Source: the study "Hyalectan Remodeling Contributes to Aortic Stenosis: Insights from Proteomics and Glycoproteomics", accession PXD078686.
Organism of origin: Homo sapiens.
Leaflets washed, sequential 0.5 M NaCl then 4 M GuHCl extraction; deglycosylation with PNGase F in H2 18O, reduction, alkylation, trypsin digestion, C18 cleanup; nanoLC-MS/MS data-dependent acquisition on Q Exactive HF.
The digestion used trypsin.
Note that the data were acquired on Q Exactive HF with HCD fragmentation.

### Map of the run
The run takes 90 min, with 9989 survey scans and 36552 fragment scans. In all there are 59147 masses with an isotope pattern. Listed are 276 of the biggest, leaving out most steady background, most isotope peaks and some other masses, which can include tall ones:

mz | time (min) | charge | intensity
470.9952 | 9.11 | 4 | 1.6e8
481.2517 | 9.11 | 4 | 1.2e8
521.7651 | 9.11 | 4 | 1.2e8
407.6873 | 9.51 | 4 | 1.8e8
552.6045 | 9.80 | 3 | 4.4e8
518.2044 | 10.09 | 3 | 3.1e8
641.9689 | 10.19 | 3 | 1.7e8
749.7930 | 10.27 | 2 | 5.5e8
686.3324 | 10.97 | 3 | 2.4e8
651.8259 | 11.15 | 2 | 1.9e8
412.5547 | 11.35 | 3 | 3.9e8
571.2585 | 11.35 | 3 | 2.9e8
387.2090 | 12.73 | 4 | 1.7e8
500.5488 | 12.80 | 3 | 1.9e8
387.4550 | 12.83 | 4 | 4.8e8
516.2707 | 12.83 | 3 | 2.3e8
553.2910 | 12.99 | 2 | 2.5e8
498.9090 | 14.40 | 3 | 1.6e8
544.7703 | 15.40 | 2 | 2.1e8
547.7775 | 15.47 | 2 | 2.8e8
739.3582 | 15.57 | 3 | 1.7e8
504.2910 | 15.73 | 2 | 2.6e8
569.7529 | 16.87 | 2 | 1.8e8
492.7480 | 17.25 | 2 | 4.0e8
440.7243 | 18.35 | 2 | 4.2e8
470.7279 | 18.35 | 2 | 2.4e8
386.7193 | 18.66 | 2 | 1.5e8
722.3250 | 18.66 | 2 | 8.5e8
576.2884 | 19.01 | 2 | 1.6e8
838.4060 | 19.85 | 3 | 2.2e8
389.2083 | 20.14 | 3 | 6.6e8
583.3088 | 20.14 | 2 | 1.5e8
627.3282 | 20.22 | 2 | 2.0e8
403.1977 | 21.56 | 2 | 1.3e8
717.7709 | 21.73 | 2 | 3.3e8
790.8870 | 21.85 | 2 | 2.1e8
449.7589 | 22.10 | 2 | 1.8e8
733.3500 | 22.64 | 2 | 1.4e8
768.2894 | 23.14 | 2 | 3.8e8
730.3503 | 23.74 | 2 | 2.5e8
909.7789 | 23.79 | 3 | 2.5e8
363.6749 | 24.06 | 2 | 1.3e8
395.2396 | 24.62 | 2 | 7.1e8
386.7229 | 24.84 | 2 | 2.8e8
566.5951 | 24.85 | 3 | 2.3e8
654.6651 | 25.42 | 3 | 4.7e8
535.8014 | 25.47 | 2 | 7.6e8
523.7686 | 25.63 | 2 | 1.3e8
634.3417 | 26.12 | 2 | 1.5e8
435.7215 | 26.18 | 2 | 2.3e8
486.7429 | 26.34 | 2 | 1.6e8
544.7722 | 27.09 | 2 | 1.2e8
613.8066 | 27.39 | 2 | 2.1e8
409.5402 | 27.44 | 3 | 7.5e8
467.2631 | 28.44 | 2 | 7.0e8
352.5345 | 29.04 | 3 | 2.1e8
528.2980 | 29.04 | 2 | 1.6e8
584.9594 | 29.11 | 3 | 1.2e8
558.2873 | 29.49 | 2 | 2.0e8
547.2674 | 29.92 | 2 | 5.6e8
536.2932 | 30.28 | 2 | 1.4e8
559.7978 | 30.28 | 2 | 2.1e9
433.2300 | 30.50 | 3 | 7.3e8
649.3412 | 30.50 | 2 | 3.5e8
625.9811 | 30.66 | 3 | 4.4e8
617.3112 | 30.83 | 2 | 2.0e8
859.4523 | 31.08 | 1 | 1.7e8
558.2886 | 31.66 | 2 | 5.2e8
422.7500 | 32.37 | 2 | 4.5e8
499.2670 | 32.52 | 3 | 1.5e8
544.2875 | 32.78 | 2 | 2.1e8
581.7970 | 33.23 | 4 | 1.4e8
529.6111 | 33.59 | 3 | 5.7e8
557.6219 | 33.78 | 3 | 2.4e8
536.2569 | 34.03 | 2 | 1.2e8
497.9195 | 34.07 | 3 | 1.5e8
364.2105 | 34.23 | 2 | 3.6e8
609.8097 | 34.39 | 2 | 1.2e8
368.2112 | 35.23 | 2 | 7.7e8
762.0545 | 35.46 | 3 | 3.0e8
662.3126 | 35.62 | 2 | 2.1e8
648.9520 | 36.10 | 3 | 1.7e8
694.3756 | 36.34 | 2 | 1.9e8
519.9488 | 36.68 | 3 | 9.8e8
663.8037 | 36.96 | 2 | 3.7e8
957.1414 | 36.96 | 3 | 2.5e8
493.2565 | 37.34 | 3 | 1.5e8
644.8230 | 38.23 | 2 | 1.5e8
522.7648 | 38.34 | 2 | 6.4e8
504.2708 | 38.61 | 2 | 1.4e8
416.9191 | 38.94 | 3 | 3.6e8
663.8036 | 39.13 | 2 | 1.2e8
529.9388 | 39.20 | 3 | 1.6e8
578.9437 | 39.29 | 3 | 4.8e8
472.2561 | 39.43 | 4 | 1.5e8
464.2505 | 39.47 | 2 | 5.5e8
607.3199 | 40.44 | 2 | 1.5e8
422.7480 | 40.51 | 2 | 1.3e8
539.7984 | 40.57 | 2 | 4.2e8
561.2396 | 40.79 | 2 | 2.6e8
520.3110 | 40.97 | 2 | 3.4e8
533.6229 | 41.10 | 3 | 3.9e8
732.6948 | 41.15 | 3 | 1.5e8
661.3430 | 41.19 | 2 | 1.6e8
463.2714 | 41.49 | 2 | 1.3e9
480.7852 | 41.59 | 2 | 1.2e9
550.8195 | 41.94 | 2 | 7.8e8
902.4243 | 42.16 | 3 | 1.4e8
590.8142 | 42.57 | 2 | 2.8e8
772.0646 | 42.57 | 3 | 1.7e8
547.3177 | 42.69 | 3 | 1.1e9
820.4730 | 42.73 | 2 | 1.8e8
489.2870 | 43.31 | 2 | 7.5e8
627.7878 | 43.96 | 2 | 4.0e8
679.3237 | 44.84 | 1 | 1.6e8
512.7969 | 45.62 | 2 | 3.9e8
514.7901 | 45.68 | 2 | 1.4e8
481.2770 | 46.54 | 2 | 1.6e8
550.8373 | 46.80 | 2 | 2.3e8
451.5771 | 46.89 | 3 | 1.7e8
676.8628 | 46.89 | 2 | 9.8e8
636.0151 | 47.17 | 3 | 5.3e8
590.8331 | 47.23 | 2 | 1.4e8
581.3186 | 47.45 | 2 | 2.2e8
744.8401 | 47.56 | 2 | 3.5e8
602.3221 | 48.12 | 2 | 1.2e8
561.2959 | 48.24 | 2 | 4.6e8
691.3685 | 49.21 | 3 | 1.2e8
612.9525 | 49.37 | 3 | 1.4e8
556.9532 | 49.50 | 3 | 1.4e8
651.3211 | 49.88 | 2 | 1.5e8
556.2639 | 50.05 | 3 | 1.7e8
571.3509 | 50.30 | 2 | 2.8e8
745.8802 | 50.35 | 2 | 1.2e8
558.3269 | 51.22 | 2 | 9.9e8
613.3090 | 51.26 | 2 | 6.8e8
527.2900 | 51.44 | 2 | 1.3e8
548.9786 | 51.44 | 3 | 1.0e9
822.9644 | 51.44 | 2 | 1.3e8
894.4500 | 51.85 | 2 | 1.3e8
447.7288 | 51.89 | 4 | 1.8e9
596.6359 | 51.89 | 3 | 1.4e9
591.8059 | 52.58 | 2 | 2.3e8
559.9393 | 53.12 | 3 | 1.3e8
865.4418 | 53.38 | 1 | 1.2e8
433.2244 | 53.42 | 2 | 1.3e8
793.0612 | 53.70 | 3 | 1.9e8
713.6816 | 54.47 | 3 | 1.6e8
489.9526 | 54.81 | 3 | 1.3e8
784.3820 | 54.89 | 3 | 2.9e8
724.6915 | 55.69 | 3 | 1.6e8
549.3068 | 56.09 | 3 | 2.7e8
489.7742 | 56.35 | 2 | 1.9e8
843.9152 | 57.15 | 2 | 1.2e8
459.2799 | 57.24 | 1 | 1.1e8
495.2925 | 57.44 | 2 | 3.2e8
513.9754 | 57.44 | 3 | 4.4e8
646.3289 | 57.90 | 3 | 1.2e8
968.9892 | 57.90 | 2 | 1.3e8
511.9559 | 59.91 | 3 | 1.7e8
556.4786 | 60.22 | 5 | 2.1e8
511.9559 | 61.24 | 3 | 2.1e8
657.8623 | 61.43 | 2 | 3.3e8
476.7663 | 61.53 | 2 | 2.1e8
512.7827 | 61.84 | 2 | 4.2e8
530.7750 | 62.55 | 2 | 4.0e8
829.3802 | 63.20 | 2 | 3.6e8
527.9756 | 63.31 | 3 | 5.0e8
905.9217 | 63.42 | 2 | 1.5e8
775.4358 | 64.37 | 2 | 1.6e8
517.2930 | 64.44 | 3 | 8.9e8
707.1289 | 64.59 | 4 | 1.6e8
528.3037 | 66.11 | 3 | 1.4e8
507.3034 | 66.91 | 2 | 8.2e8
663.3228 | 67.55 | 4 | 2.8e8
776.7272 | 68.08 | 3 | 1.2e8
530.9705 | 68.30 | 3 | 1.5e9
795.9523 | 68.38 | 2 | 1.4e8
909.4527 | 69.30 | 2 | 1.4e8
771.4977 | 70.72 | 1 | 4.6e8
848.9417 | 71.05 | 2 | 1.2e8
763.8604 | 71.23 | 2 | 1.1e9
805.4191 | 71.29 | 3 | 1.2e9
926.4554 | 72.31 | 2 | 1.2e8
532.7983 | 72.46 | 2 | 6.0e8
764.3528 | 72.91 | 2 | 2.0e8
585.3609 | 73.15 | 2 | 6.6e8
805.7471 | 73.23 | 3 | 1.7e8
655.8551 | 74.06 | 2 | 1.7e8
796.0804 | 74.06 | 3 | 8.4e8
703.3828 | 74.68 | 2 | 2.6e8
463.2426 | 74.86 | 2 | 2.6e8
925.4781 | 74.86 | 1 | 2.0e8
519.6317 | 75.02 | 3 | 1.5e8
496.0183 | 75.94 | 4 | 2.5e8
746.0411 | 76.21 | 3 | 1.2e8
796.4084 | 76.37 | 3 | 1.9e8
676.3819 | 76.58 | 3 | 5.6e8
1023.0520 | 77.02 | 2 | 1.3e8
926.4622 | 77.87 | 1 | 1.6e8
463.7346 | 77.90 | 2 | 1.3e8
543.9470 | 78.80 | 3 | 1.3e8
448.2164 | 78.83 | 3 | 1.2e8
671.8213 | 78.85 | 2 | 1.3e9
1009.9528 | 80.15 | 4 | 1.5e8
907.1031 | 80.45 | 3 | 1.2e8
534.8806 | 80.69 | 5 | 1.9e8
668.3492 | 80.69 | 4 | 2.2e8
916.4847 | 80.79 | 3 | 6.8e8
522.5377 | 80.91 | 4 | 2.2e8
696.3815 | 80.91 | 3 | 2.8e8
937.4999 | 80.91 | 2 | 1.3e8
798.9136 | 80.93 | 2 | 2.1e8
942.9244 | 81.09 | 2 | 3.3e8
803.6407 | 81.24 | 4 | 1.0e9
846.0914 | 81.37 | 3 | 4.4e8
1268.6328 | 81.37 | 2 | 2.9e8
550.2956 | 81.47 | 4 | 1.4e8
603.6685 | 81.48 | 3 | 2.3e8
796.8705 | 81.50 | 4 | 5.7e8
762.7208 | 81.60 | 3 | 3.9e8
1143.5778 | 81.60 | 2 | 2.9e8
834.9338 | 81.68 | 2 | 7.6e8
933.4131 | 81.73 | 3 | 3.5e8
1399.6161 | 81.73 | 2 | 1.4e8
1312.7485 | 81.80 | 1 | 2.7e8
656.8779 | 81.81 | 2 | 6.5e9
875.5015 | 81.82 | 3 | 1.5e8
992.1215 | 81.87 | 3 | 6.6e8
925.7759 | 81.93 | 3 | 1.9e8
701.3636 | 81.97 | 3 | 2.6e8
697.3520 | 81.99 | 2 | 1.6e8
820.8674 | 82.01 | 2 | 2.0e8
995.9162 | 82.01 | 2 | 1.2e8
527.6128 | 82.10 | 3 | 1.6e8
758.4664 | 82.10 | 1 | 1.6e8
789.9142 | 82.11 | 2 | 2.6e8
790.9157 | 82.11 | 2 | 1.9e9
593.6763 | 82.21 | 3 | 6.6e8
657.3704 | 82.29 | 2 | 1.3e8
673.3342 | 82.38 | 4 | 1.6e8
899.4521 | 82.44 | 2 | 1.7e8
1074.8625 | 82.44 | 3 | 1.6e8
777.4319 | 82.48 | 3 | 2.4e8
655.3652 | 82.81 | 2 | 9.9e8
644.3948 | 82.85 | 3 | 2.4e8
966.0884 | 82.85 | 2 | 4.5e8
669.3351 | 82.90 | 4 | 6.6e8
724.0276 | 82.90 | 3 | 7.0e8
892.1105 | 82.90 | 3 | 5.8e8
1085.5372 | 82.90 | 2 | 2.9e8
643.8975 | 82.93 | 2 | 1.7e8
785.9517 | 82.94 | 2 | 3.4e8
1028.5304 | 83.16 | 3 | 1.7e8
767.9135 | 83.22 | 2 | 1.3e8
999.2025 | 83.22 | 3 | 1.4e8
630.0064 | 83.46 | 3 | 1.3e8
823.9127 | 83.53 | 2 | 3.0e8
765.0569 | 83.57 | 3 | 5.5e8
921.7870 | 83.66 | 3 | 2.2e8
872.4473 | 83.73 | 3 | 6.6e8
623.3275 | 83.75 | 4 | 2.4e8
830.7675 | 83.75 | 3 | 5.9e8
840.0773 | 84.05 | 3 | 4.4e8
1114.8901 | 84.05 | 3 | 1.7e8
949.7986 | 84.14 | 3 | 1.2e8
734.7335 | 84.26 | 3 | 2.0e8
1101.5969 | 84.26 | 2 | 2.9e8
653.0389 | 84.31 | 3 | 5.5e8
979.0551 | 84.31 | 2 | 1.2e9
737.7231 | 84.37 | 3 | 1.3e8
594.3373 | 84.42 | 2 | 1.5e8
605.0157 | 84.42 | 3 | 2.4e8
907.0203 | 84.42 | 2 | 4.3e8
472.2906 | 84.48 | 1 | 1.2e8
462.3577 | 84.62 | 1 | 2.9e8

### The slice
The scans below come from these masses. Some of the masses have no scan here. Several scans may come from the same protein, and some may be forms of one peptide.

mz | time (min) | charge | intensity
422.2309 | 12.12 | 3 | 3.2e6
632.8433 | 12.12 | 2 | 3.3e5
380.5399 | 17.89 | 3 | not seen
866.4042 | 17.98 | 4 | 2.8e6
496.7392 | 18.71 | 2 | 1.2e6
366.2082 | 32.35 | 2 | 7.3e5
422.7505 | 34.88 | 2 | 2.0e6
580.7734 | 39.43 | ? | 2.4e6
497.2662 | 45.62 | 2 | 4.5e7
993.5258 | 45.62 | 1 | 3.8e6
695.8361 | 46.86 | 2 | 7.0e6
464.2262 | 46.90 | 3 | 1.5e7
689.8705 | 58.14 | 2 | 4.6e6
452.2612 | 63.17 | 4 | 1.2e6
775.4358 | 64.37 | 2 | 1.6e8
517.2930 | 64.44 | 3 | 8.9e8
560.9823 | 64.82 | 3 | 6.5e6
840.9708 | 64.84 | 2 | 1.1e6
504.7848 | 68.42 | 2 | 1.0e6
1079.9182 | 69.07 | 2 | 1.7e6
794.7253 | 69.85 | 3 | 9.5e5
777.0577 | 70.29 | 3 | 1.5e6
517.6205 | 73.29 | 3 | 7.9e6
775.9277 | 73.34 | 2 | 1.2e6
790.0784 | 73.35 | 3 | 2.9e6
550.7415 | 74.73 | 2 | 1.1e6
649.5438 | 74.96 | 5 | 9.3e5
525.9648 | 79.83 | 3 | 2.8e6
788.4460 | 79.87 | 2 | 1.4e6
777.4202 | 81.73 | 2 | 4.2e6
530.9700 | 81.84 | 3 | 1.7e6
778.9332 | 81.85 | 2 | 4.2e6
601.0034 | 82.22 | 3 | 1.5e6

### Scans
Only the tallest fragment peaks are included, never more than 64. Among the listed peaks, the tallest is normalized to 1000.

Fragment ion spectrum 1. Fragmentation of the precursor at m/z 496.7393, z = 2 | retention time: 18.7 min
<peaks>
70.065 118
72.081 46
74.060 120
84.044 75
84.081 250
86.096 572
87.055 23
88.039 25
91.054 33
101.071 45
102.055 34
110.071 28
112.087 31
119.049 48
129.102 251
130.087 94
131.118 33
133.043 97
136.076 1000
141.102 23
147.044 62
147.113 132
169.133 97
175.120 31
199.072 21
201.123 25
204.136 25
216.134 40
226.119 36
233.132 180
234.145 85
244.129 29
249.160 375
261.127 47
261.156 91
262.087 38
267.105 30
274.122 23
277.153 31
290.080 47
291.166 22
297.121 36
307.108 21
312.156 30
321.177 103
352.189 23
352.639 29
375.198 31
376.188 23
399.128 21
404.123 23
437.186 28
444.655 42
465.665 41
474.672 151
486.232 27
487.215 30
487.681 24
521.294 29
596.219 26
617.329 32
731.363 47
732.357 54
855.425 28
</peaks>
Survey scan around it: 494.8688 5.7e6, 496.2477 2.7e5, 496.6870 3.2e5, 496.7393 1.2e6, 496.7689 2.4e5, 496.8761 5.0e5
Best candidate: M[Oxidation]LDLQN[Deamidated]NK, low, 60% or M[Oxidation]LDLQ[Deamidated]NNK, very low, 15% or none of these, very low, 25%
Same sequence; the site is what is uncertain.
Annotated peaks, taking the likeliest candidate:
- 84.044: imm Q-NH3
- 84.081: imm K-NH3
- 86.096: imm L/I
- 87.055: imm N
- 88.039: imm D
- 101.071: imm Q
- 129.102: y1-H2O
- 130.087: y1-NH3
- 147.113: y1
- 233.132: a2
- 244.129: y2-NH3
- 261.127: b2
- 261.156: y2
- 312.156: b3-CH4SO
- 376.188: y3
- 486.232: y4-H2O
- 487.215: y4-NH3
- 617.329: y5
- 732.357: y6

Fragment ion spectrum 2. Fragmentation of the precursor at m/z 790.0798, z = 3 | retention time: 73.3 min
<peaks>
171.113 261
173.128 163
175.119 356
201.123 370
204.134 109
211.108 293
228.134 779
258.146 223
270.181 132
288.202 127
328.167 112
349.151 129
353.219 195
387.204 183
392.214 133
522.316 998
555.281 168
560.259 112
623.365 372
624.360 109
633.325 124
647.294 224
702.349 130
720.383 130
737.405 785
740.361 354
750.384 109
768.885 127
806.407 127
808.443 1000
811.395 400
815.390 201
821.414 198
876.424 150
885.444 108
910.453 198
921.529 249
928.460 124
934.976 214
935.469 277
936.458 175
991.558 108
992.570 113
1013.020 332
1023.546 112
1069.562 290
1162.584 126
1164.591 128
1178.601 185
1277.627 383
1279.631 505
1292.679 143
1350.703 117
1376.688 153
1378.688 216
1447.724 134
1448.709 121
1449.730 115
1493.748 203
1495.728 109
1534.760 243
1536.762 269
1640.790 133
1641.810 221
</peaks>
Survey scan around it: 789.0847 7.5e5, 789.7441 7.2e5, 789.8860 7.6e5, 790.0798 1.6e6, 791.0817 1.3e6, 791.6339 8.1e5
Best candidate: TQIGVVQFSDKTKEEFQLNR via the M+1 peak, moderate, 75% or TQ[Deamidated]IGVVQFSDKTKEEFQLNR, very low, 25%
The extra dalton could be deamidation or an isotope peak.
Annotated peaks, taking the likeliest candidate:
- 175.119: y1
- 806.407: y6
- 821.414: y13 2+
- 876.424: y14-H2O 2+
- 885.444: y14 2+
- 910.453: b16-H2O 2+
- 934.976: y15 2+
- 935.469: y7
- 1013.020: y17 2+
- 1069.562: y18 2+
- 1164.591: y9
- 1292.679: y10
- 1641.810: y13

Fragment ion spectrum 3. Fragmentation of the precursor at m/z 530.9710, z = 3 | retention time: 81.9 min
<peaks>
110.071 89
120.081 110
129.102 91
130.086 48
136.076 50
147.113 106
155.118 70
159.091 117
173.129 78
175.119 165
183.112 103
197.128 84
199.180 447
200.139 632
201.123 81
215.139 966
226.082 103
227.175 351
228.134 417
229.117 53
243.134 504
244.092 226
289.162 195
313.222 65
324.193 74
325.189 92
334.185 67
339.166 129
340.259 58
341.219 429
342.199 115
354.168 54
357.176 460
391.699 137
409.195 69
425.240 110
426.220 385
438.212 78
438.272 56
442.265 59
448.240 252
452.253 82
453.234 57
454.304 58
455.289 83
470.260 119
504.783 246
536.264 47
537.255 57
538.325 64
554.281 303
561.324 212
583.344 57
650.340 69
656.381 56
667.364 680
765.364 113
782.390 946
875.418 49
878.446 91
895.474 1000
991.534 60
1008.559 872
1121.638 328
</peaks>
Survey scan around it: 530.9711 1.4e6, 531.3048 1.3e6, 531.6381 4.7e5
Best candidate: LENLLLLDLQHNR, very high, 99%
Annotated peaks:
- 110.071: imm H
- 175.119: y1
- 199.180: int(LL-CO)
- 200.139: int(NL-CO)
- 201.123: int(LD-CO)
- 215.139: a2
- 226.082: int(EN-H2O)
- 227.175: int(LL)
- 228.134: int(NL)
- 229.117: int(LD)
- 243.134: b2
- 244.092: int(EN)
- 289.162: y2
- 334.185: y5 2+
- 339.166: b3-H2O
- 340.259: int(LLL)
- 341.219: int(NLL)
- 342.199: int(LLD)
- 357.176: b3
- 391.699: y6 2+
- 409.195: y3-NH3
- 426.220: y3
- 442.265: a4
- 448.240: y7 2+
- 452.253: b4-H2O
- 453.234: b4-NH3
- 454.304: int(NLLL)
- 455.289: int(LLLD)
- 470.260: b4
- 504.783: y8 2+
- 537.255: y4-NH3
- 554.281: y4
- 561.324: y9 2+
- 583.344: b5
- 650.340: y5-NH3
- 667.364: y5
- 765.364: y6-NH3
- 782.390: y6
- 878.446: y7-NH3
- 895.474: y7
- 991.534: y8-NH3
- 1008.559: y8
- 1121.638: y9

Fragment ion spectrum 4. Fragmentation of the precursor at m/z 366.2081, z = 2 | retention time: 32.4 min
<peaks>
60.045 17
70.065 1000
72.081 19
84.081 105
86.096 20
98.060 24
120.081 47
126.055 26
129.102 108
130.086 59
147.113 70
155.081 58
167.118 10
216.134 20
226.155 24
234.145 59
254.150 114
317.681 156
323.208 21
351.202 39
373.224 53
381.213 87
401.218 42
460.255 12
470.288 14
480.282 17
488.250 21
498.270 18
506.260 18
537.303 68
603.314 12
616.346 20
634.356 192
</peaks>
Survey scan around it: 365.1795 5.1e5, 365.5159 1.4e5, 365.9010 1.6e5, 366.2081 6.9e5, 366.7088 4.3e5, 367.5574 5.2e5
Best candidate: PPGVFSK, very high, 99%
Annotated peaks:
- 60.045: imm S
- 70.065: imm P
- 72.081: imm V
- 84.081: imm K-NH3
- 120.081: imm F
- 129.102: y1-H2O
- 130.086: y1-NH3
- 147.113: y1
- 155.081: int(PG)
- 167.118: a2
- 216.134: y2-H2O
- 234.145: y2
- 254.150: int(PGV)
- 317.681: y6 2+
- 323.208: a4
- 351.202: b4
- 381.213: y3
- 401.218: int(PGVF)
- 480.282: y4
- 488.250: int(PGVFS)
- 498.270: b5
- 537.303: y5
- 616.346: y6-H2O
- 634.356: y6

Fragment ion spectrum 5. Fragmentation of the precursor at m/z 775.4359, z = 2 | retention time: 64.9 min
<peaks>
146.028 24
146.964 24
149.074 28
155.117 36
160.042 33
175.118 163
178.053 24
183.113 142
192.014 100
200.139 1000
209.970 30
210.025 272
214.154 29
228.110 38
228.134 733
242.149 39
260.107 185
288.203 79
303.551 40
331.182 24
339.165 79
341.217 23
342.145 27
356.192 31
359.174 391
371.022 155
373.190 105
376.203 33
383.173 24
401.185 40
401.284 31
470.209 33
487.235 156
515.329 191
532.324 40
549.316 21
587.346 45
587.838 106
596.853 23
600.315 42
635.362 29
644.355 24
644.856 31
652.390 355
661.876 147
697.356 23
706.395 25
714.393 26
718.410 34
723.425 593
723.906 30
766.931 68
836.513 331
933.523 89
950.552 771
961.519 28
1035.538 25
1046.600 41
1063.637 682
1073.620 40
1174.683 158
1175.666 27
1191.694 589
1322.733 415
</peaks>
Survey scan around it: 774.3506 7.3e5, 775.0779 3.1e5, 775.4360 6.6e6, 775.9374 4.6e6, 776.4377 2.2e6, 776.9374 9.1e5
Best candidate: NLMQLNLAHNILR, very high, 99%
Annotated peaks:
- 175.118: y1
- 200.139: a2
- 214.154: int(QL-CO)
- 228.134: b2
- 242.149: int(QL)
- 260.107: int(MQ)
- 288.203: y2
- 331.182: a3
- 341.217: int(LNL)
- 342.145: b3-NH3
- 356.192: int(QLN)
- 359.174: b3
- 373.190: int(LMQ)
- 401.284: y3
- 470.209: b4-NH3
- 487.235: b4
- 515.329: y4
- 532.324: y9 2+
- 587.838: y10-NH3 2+
- 600.315: b5
- 635.362: y5-NH3
- 652.390: y5
- 661.876: y11 2+
- 706.395: y6-NH3
- 718.410: y12 2+
- 723.425: y6
- 836.513: y7
- 933.523: y8-NH3
- 950.552: y8
- 1035.538: b9
- 1046.600: y9-NH3
- 1063.637: y9
- 1191.694: y10
- 1322.733: y11

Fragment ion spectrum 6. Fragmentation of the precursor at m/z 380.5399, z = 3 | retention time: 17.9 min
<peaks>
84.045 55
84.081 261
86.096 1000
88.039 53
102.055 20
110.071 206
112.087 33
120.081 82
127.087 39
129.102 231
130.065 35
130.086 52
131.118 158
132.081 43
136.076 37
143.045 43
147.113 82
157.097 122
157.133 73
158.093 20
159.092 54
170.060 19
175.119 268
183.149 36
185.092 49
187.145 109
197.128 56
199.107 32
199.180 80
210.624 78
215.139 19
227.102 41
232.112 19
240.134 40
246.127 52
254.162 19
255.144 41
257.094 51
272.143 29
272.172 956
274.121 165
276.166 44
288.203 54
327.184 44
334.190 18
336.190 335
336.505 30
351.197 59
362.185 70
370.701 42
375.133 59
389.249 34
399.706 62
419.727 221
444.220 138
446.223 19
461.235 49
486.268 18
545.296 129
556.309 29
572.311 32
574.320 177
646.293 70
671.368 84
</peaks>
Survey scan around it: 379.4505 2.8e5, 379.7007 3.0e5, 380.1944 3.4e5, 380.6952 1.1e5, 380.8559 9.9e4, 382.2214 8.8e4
Best candidate: LLDPEKPGN[Deamidated]R, low, 50% or SPPADVSTLPR, very low, 5% or none of these, low, 45%
Another sequence also explains some of the peaks.
Annotated peaks, taking the likeliest candidate:
- 84.045: imm E-H2O
- 84.081: imm K-NH3
- 86.096: imm L/I
- 88.039: imm D
- 102.055: imm E
- 112.087: imm R-NH3
- 158.093: y1-NH3
- 175.119: y1
- 199.180: a2
- 399.706: y7 2+
- 444.220: y4
- 572.311: y5

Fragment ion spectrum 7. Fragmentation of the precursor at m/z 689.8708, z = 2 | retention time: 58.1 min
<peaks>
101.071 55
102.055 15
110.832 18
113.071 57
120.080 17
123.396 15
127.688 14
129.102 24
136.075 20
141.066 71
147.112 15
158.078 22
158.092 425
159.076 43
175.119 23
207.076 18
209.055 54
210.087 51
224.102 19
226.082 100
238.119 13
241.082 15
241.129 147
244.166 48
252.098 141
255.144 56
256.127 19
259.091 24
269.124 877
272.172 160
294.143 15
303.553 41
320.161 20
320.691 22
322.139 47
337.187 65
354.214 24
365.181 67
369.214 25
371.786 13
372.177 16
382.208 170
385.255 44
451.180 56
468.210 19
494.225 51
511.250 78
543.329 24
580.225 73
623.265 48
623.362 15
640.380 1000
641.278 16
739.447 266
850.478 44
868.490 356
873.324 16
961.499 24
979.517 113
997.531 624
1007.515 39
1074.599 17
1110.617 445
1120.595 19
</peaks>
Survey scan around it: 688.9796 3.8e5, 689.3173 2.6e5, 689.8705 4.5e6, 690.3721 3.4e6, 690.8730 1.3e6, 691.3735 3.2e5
Best candidate: [Delta:H(2)C(2)]-NQLEEVPSALPR, moderate, 70% or none of these, very low, 30%
Annotated peaks:
- 101.071: imm Q
- 102.055: imm E
- 113.071: a1
- 141.066: b1
- 158.092: y1-NH3
- 159.076: int(SA)
- 175.119: y1
- 238.119: int(PSA-H2O)
- 241.082: int(EE-H2O)
- 241.129: a2
- 252.098: b2-NH3
- 255.144: y2-NH3
- 256.127: int(PSA)
- 259.091: int(EE)
- 269.124: b2
- 272.172: y2
- 320.691: y6 2+
- 354.214: a3
- 365.181: b3-NH3
- 369.214: int(PSAL)
- 372.177: int(LEE)
- 382.208: b3
- 385.255: y3
- 494.225: b4-NH3
- 511.250: b4
- 543.329: y5
- 623.265: b5-NH3
- 640.380: y6
- 739.447: y7
- 850.478: y8-H2O
- 868.490: y8
- 979.517: y9-H2O
- 997.531: y9
- 1110.617: y10

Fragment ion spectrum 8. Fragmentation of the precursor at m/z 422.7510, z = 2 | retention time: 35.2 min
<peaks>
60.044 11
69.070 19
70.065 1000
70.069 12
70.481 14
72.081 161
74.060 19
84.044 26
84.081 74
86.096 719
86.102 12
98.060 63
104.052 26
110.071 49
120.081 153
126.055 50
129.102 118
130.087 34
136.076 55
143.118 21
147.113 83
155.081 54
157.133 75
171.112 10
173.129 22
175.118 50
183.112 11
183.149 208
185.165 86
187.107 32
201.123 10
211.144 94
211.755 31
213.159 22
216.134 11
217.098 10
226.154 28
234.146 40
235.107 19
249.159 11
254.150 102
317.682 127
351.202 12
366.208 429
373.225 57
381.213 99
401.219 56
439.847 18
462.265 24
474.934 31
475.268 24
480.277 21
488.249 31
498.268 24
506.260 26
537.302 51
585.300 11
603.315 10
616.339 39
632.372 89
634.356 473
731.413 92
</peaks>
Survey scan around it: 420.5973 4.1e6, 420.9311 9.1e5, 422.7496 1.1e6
Relative to scan 4, the neutral mass is about 113.09 Da heavier. Shared peaks include scan 4's y1, y2, y3, y4, y5, y6 and y6 2+.
Best candidate: IPPGVFSK, very high, 99%
Annotated peaks:
- 60.044: imm S
- 70.065: imm P
- 72.081: imm V
- 84.081: imm K-NH3
- 86.096: imm L/I
- 120.081: imm F
- 129.102: y1-H2O
- 130.087: y1-NH3
- 147.113: y1
- 155.081: int(PG)
- 183.149: a2
- 211.144: b2
- 216.134: y2-H2O
- 217.098: int(FS-H2O)
- 234.146: y2
- 235.107: int(FS)
- 254.150: int(PGV)
- 317.682: y6 2+
- 351.202: int(PPGV)
- 366.208: y7 2+
- 381.213: y3
- 401.219: int(PGVF)
- 480.277: y4
- 488.249: int(PGVFS)
- 498.268: int(PPGVF)
- 537.302: y5
- 585.300: int(PPGVFS)
- 616.339: y6-H2O
- 634.356: y6
- 731.413: y7

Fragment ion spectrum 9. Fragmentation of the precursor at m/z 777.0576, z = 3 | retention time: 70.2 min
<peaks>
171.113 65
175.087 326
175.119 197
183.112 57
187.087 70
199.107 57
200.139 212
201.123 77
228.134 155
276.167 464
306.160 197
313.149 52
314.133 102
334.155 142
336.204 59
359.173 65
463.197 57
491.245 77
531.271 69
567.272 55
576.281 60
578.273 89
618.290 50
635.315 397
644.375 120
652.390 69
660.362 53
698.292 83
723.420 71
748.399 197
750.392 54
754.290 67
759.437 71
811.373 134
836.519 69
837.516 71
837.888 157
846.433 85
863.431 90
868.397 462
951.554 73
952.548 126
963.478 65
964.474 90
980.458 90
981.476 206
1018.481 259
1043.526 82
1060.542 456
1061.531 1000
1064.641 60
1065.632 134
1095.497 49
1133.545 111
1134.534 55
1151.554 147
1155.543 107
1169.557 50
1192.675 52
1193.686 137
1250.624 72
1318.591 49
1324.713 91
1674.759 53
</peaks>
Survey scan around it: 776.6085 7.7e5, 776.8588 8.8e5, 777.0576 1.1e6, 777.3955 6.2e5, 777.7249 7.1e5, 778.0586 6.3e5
Best candidate: VVHC[Carbamidomethyl]SDLGLTSVPTN[Deamidated]IPFDTR, very high, 99%
Annotated peaks:
- 171.113: int(LG)
- 175.119: y1
- 199.107: int(PT)
- 276.167: y2
- 314.133: int(PTN[Deamidated])
- 336.204: b3
- 491.245: b9 2+
- 531.271: y9 2+
- 576.281: b11-H2O 2+
- 618.290: y5-NH3
- 635.315: y5
- 698.292: b6
- 748.399: y6
- 811.373: b7
- 863.431: y7
- 868.397: b8
- 963.478: b9-H2O
- 964.474: y8
- 981.476: b9
- 1061.531: y9
- 1151.554: b11-H2O
- 1169.557: b11
- 1250.624: b12-H2O

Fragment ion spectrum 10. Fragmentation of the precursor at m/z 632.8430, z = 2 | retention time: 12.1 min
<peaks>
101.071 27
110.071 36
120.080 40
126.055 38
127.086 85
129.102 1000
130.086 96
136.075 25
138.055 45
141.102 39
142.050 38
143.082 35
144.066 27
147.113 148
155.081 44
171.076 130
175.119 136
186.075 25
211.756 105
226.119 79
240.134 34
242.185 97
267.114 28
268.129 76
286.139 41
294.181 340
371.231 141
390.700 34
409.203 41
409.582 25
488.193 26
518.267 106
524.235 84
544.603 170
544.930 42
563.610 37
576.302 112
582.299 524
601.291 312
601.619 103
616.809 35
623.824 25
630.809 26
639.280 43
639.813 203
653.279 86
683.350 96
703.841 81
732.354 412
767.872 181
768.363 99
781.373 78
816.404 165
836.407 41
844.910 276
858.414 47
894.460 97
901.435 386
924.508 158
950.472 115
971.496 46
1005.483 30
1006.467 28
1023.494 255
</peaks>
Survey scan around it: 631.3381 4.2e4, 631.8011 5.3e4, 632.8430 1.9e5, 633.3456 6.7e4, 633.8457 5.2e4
Best candidate: IKEIKEN[Deamidated]DFK, very high, 99%
Annotated peaks:
- 120.080: imm F
- 129.102: y1-H2O
- 130.086: y1-NH3
- 147.113: y1
- 242.185: b2
- 294.181: y2
- 371.231: b3
- 409.203: y3
- 524.235: y4
- 576.302: y9 2+
- 653.279: y5
- 781.373: y6
- 894.460: y7
- 971.496: b8
- 1005.483: y8-H2O
- 1006.467: y8-NH3
- 1023.494: y8

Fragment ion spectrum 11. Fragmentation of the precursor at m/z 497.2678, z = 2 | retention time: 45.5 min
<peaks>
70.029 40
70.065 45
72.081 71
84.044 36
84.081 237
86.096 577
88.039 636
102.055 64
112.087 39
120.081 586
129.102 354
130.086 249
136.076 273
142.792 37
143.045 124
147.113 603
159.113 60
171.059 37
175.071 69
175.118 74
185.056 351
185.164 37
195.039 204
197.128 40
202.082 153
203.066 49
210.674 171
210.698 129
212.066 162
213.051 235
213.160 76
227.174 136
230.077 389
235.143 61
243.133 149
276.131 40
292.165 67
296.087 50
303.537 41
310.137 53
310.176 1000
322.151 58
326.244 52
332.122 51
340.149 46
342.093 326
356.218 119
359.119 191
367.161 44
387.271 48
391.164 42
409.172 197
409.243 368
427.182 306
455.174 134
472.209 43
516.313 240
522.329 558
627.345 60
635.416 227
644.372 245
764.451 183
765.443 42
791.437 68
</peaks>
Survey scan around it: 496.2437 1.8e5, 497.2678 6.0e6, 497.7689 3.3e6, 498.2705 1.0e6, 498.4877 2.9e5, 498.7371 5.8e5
Best candidate: DNELLVYK, very high, 99%
Annotated peaks:
- 72.081: imm V
- 84.044: imm E-H2O
- 84.081: imm K-NH3
- 86.096: imm L/I
- 88.039: a1
- 102.055: imm E
- 129.102: y1-H2O
- 130.086: y1-NH3
- 136.076: imm Y
- 147.113: y1
- 185.164: int(LV-CO)
- 202.082: a2
- 212.066: b2-H2O
- 213.051: b2-NH3
- 213.160: int(LV)
- 227.174: int(LL)
- 230.077: b2
- 243.133: int(EL)
- 292.165: y2-H2O
- 310.176: y2
- 326.244: int(LLV)
- 342.093: b3-NH3
- 356.218: int(ELL)
- 359.119: b3
- 409.243: y3
- 455.174: b4-NH3
- 472.209: b4
- 522.329: y4
- 635.416: y5
- 764.451: y6
Likely co-fragmented peptide: DSFQEVLR (2+, m/z 497.25): y1 175.118, b2 203.066, y3 387.271, y4 516.313, y5 644.372, y6 791.437

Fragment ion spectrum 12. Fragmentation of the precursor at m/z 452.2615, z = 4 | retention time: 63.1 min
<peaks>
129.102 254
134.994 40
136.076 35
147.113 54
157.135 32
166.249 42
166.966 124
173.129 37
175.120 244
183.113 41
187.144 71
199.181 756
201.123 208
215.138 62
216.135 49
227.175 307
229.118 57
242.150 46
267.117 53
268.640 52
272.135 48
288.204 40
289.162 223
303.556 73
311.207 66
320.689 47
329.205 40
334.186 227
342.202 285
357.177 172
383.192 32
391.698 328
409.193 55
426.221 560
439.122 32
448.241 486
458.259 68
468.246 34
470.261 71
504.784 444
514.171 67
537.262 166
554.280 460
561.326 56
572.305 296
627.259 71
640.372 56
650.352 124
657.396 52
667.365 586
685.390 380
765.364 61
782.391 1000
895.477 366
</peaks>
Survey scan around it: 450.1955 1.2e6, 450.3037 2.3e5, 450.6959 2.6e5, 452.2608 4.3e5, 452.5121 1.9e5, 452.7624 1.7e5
Compared with scan 3, this peptide measures about 215.13 Da heavier. Recurring here: scan 3's y5, y5 2+, y6, y6 2+, y7, y7 2+, y8 2+ and y9 2+. Shifted by that mass: scan 3's b2 to 458.259 (b4 here), b3 to 572.305 (b5 here), b4 to 685.390 (b6 here).
Best candidate: SKLENLLLLDLQHNR, very high, 99%
Annotated peaks:
- 175.120: y1
- 199.181: int(LL-CO)
- 201.123: int(LD-CO)
- 216.135: b2
- 227.175: int(LL)
- 229.118: int(LD)
- 242.150: int(LQ)
- 272.135: y2-NH3
- 289.162: y2
- 311.207: b3-H2O
- 334.186: y5 2+
- 342.202: int(LLD)
- 357.177: int(LEN)
- 391.698: y6 2+
- 409.193: y3-NH3
- 426.221: y3
- 448.241: y7 2+
- 458.259: b4
- 470.261: int(LENL)
- 504.784: y8 2+
- 554.280: y4
- 561.326: y9 2+
- 572.305: b5
- 657.396: a6
- 667.365: y5
- 685.390: b6
- 765.364: y6-NH3
- 782.391: y6
- 895.477: y7

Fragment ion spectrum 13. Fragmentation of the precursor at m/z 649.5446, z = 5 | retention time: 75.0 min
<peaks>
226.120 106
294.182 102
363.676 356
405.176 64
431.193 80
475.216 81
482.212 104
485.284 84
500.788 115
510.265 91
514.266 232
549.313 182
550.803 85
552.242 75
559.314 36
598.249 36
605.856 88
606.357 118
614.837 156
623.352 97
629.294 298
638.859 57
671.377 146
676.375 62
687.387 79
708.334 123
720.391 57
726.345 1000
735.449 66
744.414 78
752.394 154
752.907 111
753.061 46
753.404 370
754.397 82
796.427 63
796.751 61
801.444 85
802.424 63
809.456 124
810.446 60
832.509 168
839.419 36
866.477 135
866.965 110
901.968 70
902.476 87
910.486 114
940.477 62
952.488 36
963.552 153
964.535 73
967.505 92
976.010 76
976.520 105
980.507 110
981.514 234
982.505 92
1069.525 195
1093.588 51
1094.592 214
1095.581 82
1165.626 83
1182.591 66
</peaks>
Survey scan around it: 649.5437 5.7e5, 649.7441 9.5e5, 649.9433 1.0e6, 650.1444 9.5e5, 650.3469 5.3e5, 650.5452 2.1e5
Best candidate: MPPRVPTAIHQLYLDSNKIETIPN[Deamidated]GYFK, very high, 99%
Annotated peaks:
- 294.182: y2
- 363.676: y6 2+
- 514.266: y4
- 550.803: b10 2+
- 614.837: b11 2+
- 629.294: y5
- 671.377: b12 2+
- 726.345: y6
- 752.907: b13 2+
- 802.424: b21 3+
- 809.456: b14 2+
- 839.419: y7
- 866.965: b15 2+
- 901.968: b16-NH3 2+
- 902.476: b16-NH3 2+ M+1
- 910.486: b16 2+
- 940.477: y8
- 963.552: b9
- 967.505: b17 2+
- 1069.525: y9
- 1182.591: y10

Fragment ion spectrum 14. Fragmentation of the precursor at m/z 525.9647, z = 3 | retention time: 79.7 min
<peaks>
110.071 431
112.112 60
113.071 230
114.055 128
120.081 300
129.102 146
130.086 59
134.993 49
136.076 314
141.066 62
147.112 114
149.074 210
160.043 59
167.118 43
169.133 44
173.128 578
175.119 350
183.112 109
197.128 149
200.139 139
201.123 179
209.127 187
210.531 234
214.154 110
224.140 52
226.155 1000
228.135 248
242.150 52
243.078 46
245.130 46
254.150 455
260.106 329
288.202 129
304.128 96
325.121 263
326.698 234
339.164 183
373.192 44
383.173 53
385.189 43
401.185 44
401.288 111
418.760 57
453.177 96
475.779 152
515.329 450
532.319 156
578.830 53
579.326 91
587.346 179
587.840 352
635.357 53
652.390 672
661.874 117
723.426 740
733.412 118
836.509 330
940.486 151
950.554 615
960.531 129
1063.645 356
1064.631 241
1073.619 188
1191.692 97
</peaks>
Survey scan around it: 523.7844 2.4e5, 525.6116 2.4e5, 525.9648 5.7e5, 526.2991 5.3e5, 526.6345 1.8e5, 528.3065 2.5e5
Compared with scan 5, the neutral mass is about 26.02 Da heavier. Shared peaks include that scan's y5, y6, y7, y8, y9, y9 2+, y10 and y11 2+. Moved by the same mass: scan 5's b2 to 254.150, b3 to 385.189.
Best candidate: [Delta:H(2)C(2)]-NLMQLNLAHNILR, high, 85% or none of these, very low, 15%
Annotated peaks:
- 110.071: imm H
- 113.071: a1
- 141.066: b1
- 175.119: y1
- 200.139: int(LN-CO)
- 214.154: int(QL-CO)
- 226.155: a2
- 228.135: int(LN)
- 242.150: int(QL)
- 245.130: int(LM)
- 254.150: b2
- 260.106: int(MQ)
- 288.202: y2
- 326.698: y5 2+
- 373.192: int(LMQ)
- 385.189: b3
- 401.288: y3
- 418.760: y7 2+
- 475.779: y8 2+
- 515.329: y4
- 532.319: y9 2+
- 587.840: y10-NH3 2+
- 635.357: y5-NH3
- 652.390: y5
- 661.874: y11 2+
- 723.426: y6
- 836.509: y7
- 950.554: y8
- 1063.645: y9
- 1191.692: y10

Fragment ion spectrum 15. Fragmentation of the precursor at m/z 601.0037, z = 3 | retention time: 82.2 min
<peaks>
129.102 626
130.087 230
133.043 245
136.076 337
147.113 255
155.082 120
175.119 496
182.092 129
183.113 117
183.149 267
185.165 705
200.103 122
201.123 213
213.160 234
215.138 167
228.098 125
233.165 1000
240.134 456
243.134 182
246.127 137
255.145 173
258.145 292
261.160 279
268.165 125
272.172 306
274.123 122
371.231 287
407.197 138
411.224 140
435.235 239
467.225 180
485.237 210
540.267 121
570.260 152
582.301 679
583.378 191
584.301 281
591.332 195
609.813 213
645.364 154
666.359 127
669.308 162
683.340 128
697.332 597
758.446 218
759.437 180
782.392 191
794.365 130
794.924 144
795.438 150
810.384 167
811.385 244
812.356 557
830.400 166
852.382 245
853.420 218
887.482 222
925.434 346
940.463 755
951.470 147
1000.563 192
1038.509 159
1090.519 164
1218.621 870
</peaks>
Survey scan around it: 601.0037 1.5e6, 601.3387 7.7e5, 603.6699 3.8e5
Best candidate: unidentified

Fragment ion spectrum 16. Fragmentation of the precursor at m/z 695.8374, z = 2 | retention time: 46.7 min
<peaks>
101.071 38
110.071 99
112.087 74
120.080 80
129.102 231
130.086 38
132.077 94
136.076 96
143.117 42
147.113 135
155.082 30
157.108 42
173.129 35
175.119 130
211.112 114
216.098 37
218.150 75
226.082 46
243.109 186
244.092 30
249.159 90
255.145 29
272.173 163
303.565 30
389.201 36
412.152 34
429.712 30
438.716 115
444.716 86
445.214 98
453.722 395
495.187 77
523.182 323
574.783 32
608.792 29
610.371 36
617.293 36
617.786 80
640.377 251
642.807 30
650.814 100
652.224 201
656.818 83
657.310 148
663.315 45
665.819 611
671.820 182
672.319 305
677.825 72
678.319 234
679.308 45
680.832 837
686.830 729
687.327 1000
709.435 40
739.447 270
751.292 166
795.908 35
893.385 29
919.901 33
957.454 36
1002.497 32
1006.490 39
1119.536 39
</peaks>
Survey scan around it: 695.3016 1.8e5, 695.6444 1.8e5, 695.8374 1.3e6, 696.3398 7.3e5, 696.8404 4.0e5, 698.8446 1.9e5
Best candidate: NQLEEVPSALPR with a calcium ion in place of two protons (+37.947 Da); the site is not settled, high, 90%
Annotated peaks:
- 101.071: imm Q
- 112.087: imm R-NH3
- 157.108: y1-H2O
- 175.119: y1
- 226.082: b2-NH3
- 243.109: b2
- 255.145: y2-NH3
- 272.173: y2
- 495.187: a4
- 523.182: b4
- 574.783: y10 2+
- 640.377: y6
- 652.224: b5
- 686.830: precursor-H2O 2+
- 687.327: precursor-NH3 2+
- 739.447: y7
- 751.292: b6

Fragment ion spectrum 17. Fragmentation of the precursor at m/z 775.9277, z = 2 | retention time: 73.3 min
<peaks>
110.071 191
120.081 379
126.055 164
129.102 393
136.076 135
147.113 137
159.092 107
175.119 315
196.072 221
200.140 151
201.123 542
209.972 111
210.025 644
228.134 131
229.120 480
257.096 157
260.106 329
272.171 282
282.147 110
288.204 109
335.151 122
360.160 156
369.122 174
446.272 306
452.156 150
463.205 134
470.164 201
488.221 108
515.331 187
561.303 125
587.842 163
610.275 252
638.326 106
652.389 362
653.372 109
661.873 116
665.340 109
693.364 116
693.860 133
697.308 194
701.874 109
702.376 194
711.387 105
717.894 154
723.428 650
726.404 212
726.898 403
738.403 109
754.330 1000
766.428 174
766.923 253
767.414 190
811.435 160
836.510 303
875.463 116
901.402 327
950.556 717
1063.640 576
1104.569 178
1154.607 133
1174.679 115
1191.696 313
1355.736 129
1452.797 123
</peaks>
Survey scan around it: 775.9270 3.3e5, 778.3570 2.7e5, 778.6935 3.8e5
Compared with scan 5, this peptide measures about 0.98 Da heavier. Recurring here: that scan's y4, y5, y6, y7, y8, y9, y10 and y11 2+. Moved by the same mass: scan 5's b2 to 229.120, b3 to 360.160, b4 to 488.221.
Best candidate: N[Deamidated]LMQLNLAHNILR, very high, 98%
Annotated peaks:
- 110.071: imm H
- 175.119: y1
- 201.123: a2
- 229.120: b2
- 288.204: y2
- 360.160: b3
- 488.221: b4
- 515.331: y4
- 587.842: y10-NH3 2+
- 652.389: y5
- 661.873: y11 2+
- 723.428: y6
- 766.923: precursor-H2O 2+
- 767.414: precursor-NH3 2+
- 836.510: y7
- 950.556: y8
- 1063.640: y9
- 1174.679: y10-NH3
- 1191.696: y10

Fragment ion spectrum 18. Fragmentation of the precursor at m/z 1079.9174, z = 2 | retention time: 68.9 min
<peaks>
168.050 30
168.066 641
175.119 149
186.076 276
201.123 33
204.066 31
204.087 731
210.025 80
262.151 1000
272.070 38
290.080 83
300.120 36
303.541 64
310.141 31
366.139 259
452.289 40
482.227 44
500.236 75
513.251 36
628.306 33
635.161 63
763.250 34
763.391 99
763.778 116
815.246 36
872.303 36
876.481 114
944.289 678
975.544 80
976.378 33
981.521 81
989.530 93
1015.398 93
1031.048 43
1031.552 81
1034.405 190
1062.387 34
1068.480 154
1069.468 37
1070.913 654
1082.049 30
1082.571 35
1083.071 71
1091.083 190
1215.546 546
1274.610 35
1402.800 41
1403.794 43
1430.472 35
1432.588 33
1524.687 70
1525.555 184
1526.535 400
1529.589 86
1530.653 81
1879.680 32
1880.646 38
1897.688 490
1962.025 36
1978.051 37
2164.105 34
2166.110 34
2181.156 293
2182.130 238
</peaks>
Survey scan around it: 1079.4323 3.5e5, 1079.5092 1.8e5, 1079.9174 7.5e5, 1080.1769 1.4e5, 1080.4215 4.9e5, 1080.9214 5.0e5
Best candidate: no reliable match

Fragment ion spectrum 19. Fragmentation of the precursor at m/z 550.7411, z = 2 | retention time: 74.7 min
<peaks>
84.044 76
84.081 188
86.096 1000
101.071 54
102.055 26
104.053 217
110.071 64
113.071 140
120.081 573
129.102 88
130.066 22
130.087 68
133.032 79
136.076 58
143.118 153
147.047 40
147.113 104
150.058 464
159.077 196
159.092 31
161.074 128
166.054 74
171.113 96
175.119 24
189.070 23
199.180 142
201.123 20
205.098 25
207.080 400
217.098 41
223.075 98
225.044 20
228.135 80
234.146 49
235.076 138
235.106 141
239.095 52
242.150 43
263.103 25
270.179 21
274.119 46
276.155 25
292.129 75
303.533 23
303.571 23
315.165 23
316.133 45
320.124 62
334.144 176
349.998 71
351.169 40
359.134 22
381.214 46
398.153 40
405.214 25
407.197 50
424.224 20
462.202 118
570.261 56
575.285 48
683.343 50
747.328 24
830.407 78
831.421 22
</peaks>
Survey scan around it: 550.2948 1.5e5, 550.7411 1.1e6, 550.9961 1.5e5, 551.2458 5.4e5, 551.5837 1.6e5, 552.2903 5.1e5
Best candidate: M[Oxidation]SVQLGN[Deamidated]FGM, very high, 98%
Annotated peaks:
- 84.044: imm Q-NH3
- 86.096: imm L/I
- 101.071: imm Q
- 104.053: imm M
- 120.081: imm F
- 143.118: int(LG-CO)
- 150.058: y1
- 171.113: int(LG)
- 189.070: y2-H2O
- 205.098: int(FG)
- 207.080: y2
- 228.135: int(VQ)
- 235.076: b2
- 235.106: int(N[Deamidated]F-CO)
- 242.150: int(QL)
- 263.103: int(N[Deamidated]F)
- 315.165: int(SVQ)
- 316.133: b3-H2O
- 320.124: int(GN[Deamidated]F)
- 334.144: b3
- 462.202: b4
- 575.285: b5
- 747.328: b7
- 830.407: b8-CH4SO

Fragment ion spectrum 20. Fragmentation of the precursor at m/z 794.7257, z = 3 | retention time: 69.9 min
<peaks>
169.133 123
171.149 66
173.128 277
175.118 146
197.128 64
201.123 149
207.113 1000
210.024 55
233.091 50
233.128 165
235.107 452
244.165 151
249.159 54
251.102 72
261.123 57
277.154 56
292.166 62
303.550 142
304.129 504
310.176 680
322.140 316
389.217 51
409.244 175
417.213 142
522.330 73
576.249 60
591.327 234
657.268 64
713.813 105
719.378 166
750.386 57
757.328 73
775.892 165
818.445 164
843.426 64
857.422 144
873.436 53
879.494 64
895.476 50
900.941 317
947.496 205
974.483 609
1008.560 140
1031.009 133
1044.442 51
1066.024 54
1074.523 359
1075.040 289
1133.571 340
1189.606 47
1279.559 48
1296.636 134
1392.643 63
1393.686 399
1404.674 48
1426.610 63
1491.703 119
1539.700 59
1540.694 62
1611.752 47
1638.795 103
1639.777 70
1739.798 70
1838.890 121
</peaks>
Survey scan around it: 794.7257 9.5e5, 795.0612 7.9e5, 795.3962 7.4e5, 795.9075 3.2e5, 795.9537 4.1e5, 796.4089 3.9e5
Compared with scan 11, the neutral mass is about 1388.63 Da heavier. Shared peaks include scan 11's y2, y3 and y4.
Best candidate: AYSLFSYNTQGRDN[Deamidated]ELLVYK, low, 55% or AYSLFSYN[Deamidated]TQGRDNELLVYK, very low, 30% or AYSLFSYNTQ[Deamidated]GRDNELLVYK, very low, 5%
Same sequence; the site is what is uncertain.
Annotated peaks, taking the likeliest candidate:
- 173.128: int(SL-CO)
- 201.123: int(SL)
- 207.113: a2
- 233.091: int(YS-H2O)
- 235.107: b2
- 251.102: int(YS)
- 292.166: y2-H2O
- 304.129: b3-H2O
- 310.176: y2
- 322.140: b3
- 409.244: y3
- 417.213: b4-H2O
- 522.330: y4
- 775.892: y13 2+
- 857.422: y14 2+
- 879.494: y7
- 900.941: y15 2+
- 974.483: y16 2+
- 1031.009: y17 2+
- 1066.024: y18-NH3 2+
- 1074.523: y18 2+
- 1133.571: y9-NH3
- 1189.606: y10-H2O

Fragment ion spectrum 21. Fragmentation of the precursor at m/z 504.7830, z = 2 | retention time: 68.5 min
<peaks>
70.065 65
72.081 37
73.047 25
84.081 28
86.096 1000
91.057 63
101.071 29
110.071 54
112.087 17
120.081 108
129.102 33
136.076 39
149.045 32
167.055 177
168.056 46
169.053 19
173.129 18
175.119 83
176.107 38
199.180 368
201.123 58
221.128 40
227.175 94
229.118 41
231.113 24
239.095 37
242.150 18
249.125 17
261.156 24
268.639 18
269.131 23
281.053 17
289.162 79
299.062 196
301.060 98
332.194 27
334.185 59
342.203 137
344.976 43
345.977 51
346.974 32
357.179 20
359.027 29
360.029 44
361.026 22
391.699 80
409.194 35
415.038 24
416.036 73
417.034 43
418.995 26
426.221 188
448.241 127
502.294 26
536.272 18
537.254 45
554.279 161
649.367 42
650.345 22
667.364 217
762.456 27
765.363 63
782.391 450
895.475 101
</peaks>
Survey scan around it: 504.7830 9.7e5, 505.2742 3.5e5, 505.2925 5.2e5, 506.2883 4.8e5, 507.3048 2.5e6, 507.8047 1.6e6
Compared with scan 3, this peptide measures about 582.34 Da lighter. The peaks in common include that scan's y3, y4, y5, y5 2+, y6, y6 2+, y7 and y7 2+.
Best candidate: LLDLQHNR, very high, 99%
Annotated peaks:
- 86.096: imm L/I
- 101.071: imm Q
- 110.071: imm H
- 112.087: imm R-NH3
- 175.119: y1
- 199.180: a2
- 201.123: int(LD-CO)
- 227.175: b2
- 229.118: int(LD)
- 242.150: int(LQ)
- 269.131: y4-NH3 2+
- 289.162: y2
- 334.185: y5 2+
- 342.203: b3
- 357.179: int(DLQ)
- 391.699: y6 2+
- 409.194: y3-NH3
- 426.221: y3
- 448.241: y7 2+
- 536.272: y4-H2O
- 537.254: y4-NH3
- 554.279: y4
- 667.364: y5
- 765.363: y6-NH3
- 782.391: y6
- 895.475: y7

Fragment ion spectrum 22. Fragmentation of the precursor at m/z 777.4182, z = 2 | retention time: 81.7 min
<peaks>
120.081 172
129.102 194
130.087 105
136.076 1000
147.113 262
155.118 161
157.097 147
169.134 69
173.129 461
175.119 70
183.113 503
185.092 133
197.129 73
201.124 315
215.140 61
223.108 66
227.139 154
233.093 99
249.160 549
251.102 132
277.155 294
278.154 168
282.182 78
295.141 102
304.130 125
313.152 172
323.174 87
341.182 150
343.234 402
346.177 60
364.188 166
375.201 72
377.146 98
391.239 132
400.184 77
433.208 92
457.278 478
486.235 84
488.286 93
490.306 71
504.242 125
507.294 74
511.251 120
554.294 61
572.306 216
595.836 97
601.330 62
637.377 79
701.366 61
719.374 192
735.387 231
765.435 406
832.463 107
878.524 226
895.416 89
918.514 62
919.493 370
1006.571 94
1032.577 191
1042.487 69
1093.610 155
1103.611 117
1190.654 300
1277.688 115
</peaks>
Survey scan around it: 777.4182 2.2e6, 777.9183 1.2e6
Best candidate: SLYSAISLFN[Deamidated]NPVK, high, 95%
Annotated peaks:
- 120.081: imm F
- 129.102: y1-H2O
- 130.087: y1-NH3
- 136.076: imm Y
- 147.113: y1
- 169.134: int(PV-CO)
- 173.129: a2
- 183.113: b2-H2O
- 197.129: int(PV)
- 201.124: b2
- 223.108: int(YS-CO)
- 233.093: int(YS-H2O)
- 249.160: int(LY-CO)
- 251.102: int(YS)
- 277.155: int(LY)
- 343.234: y3
- 346.177: b3-H2O
- 364.188: b3
- 377.146: int(FN[Deamidated]N)
- 433.208: b4-H2O
- 457.278: y4
- 504.242: b5-H2O
- 572.306: y5
- 719.374: y6
- 832.463: y7
- 919.493: y8
- 1032.577: y9
- 1103.611: y10
- 1190.654: y11

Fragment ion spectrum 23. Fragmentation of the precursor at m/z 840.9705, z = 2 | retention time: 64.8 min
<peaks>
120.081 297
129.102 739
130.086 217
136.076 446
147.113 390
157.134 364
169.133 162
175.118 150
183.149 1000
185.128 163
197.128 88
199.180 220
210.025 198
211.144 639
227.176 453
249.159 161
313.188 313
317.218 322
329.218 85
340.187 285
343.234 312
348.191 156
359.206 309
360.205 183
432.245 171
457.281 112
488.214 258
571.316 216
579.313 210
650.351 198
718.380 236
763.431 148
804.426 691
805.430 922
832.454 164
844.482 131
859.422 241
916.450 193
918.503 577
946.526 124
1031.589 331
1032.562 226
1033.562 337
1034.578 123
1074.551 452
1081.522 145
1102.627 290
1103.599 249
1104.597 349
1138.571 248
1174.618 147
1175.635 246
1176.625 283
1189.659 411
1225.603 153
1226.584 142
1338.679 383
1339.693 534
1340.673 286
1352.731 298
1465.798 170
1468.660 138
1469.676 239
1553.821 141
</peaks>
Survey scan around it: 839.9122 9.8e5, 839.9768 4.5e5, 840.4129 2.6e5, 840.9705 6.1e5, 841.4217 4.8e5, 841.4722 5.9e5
Compared with scan 22, this peptide measures about 127.10 Da heavier. Shared peaks include that scan's y1, y3 and y4.
Best candidate: KSLYSAISLFNNPVK, very high, 99%
Annotated peaks:
- 120.081: imm F
- 129.102: y1-H2O
- 130.086: y1-NH3
- 136.076: imm Y
- 147.113: y1
- 329.218: b3
- 343.234: y3
- 348.191: int(SLF)
- 457.281: y4
- 571.316: y5
- 579.313: b5
- 650.351: b6
- 718.380: y6
- 763.431: b7
- 832.454: precursor-NH3 2+
- 918.503: y8
- 946.526: b9-NH3
- 1031.589: y9
- 1102.627: y10
- 1189.659: y11
- 1352.731: y12
- 1465.798: y13

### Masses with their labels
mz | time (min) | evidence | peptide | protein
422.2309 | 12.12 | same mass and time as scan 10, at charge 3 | IKEIKEN[Deamidated]DFK | ASPN
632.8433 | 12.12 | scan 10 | IKEIKEN[Deamidated]DFK | ASPN
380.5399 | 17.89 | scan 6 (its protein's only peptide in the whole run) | LLDPEKPGN[Deamidated]R (only a guess) | SULF1, if the peptide is right (rests on one peptide)
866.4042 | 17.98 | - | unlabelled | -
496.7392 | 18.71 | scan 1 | M[Oxidation]LDLQN[Deamidated]NK (uncertain) | ASPN, if the peptide is right
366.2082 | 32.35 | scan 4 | PPGVFSK | PRELP
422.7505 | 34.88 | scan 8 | IPPGVFSK | PRELP
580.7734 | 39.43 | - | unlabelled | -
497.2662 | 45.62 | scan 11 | DNELLVYK | APCS
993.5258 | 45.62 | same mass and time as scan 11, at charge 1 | DNELLVYK | APCS
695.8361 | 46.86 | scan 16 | NQLEEVPSALPR with a calcium ion in place of two protons (+37.947 Da); the site is not settled | PRELP
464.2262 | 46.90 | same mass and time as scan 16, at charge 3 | NQLEEVPSALPR plus a calcium ion in place of two protons (+37.947 Da), site not determined | PRELP
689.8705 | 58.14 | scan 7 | [Delta:H(2)C(2)]-NQLEEVPSALPR (uncertain) | PRELP, if the peptide is right
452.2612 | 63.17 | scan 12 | SKLENLLLLDLQHNR | PRELP
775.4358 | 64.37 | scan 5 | NLMQLNLAHNILR | PRELP
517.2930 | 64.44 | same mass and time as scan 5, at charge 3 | NLMQLNLAHNILR | PRELP
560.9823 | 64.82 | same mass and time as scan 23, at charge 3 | KSLYSAISLFNNPVK | ASPN
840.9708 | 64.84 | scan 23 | KSLYSAISLFNNPVK | ASPN
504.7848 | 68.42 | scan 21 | LLDLQHNR | PRELP
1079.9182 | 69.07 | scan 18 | unlabelled | -
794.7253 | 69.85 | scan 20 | AYSLFSYNTQGRDN[Deamidated]ELLVYK (site uncertain) | APCS
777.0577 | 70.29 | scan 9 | VVHC[Carbamidomethyl]SDLGLTSVPTN[Deamidated]IPFDTR | ASPN
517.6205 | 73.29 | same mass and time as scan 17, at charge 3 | N[Deamidated]LMQLNLAHNILR | PRELP
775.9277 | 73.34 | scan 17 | N[Deamidated]LMQLNLAHNILR | PRELP
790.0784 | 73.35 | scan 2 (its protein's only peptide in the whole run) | TQIGVVQFSDKTKEEFQLNR via the M+1 peak (uncertain) | COL6A5 (rests on one peptide)
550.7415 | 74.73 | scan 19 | M[Oxidation]SVQLGN[Deamidated]FGM | ASPN
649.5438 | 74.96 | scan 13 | MPPRVPTAIHQLYLDSNKIETIPN[Deamidated]GYFK | PRELP
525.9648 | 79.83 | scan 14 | [Delta:H(2)C(2)]-NLMQLNLAHNILR | PRELP
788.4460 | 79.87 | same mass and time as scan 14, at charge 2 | [Delta:H(2)C(2)]-NLMQLNLAHNILR | PRELP
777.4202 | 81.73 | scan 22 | SLYSAISLFN[Deamidated]NPVK | ASPN
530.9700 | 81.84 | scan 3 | LENLLLLDLQHNR | PRELP
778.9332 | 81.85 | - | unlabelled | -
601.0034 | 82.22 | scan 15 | unlabelled | -

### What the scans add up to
- Scans 3, 4, 5, 8, 12, 13, 14, 16, 17 and 21: 8 peptides of Prolargin (PRELP, P51888). These scans cover residues 160-171, 186-206, 222-234 and 236-263 of its 382 residues. Scan 7 may belong here too.
- Scans 9, 10, 19, 22 and 23: 5 peptides of Asporin (ASPN, Q9BXN1). These scans cover residues 85-105, 114-123, 341-355 and 371-380 of its 380 residues. Scan 1 may belong here too.
- Scans 11 and 20: 2 peptides of Serum amyloid P-component (APCS, P02743). These scans cover residues 65-84 of its 223 residues.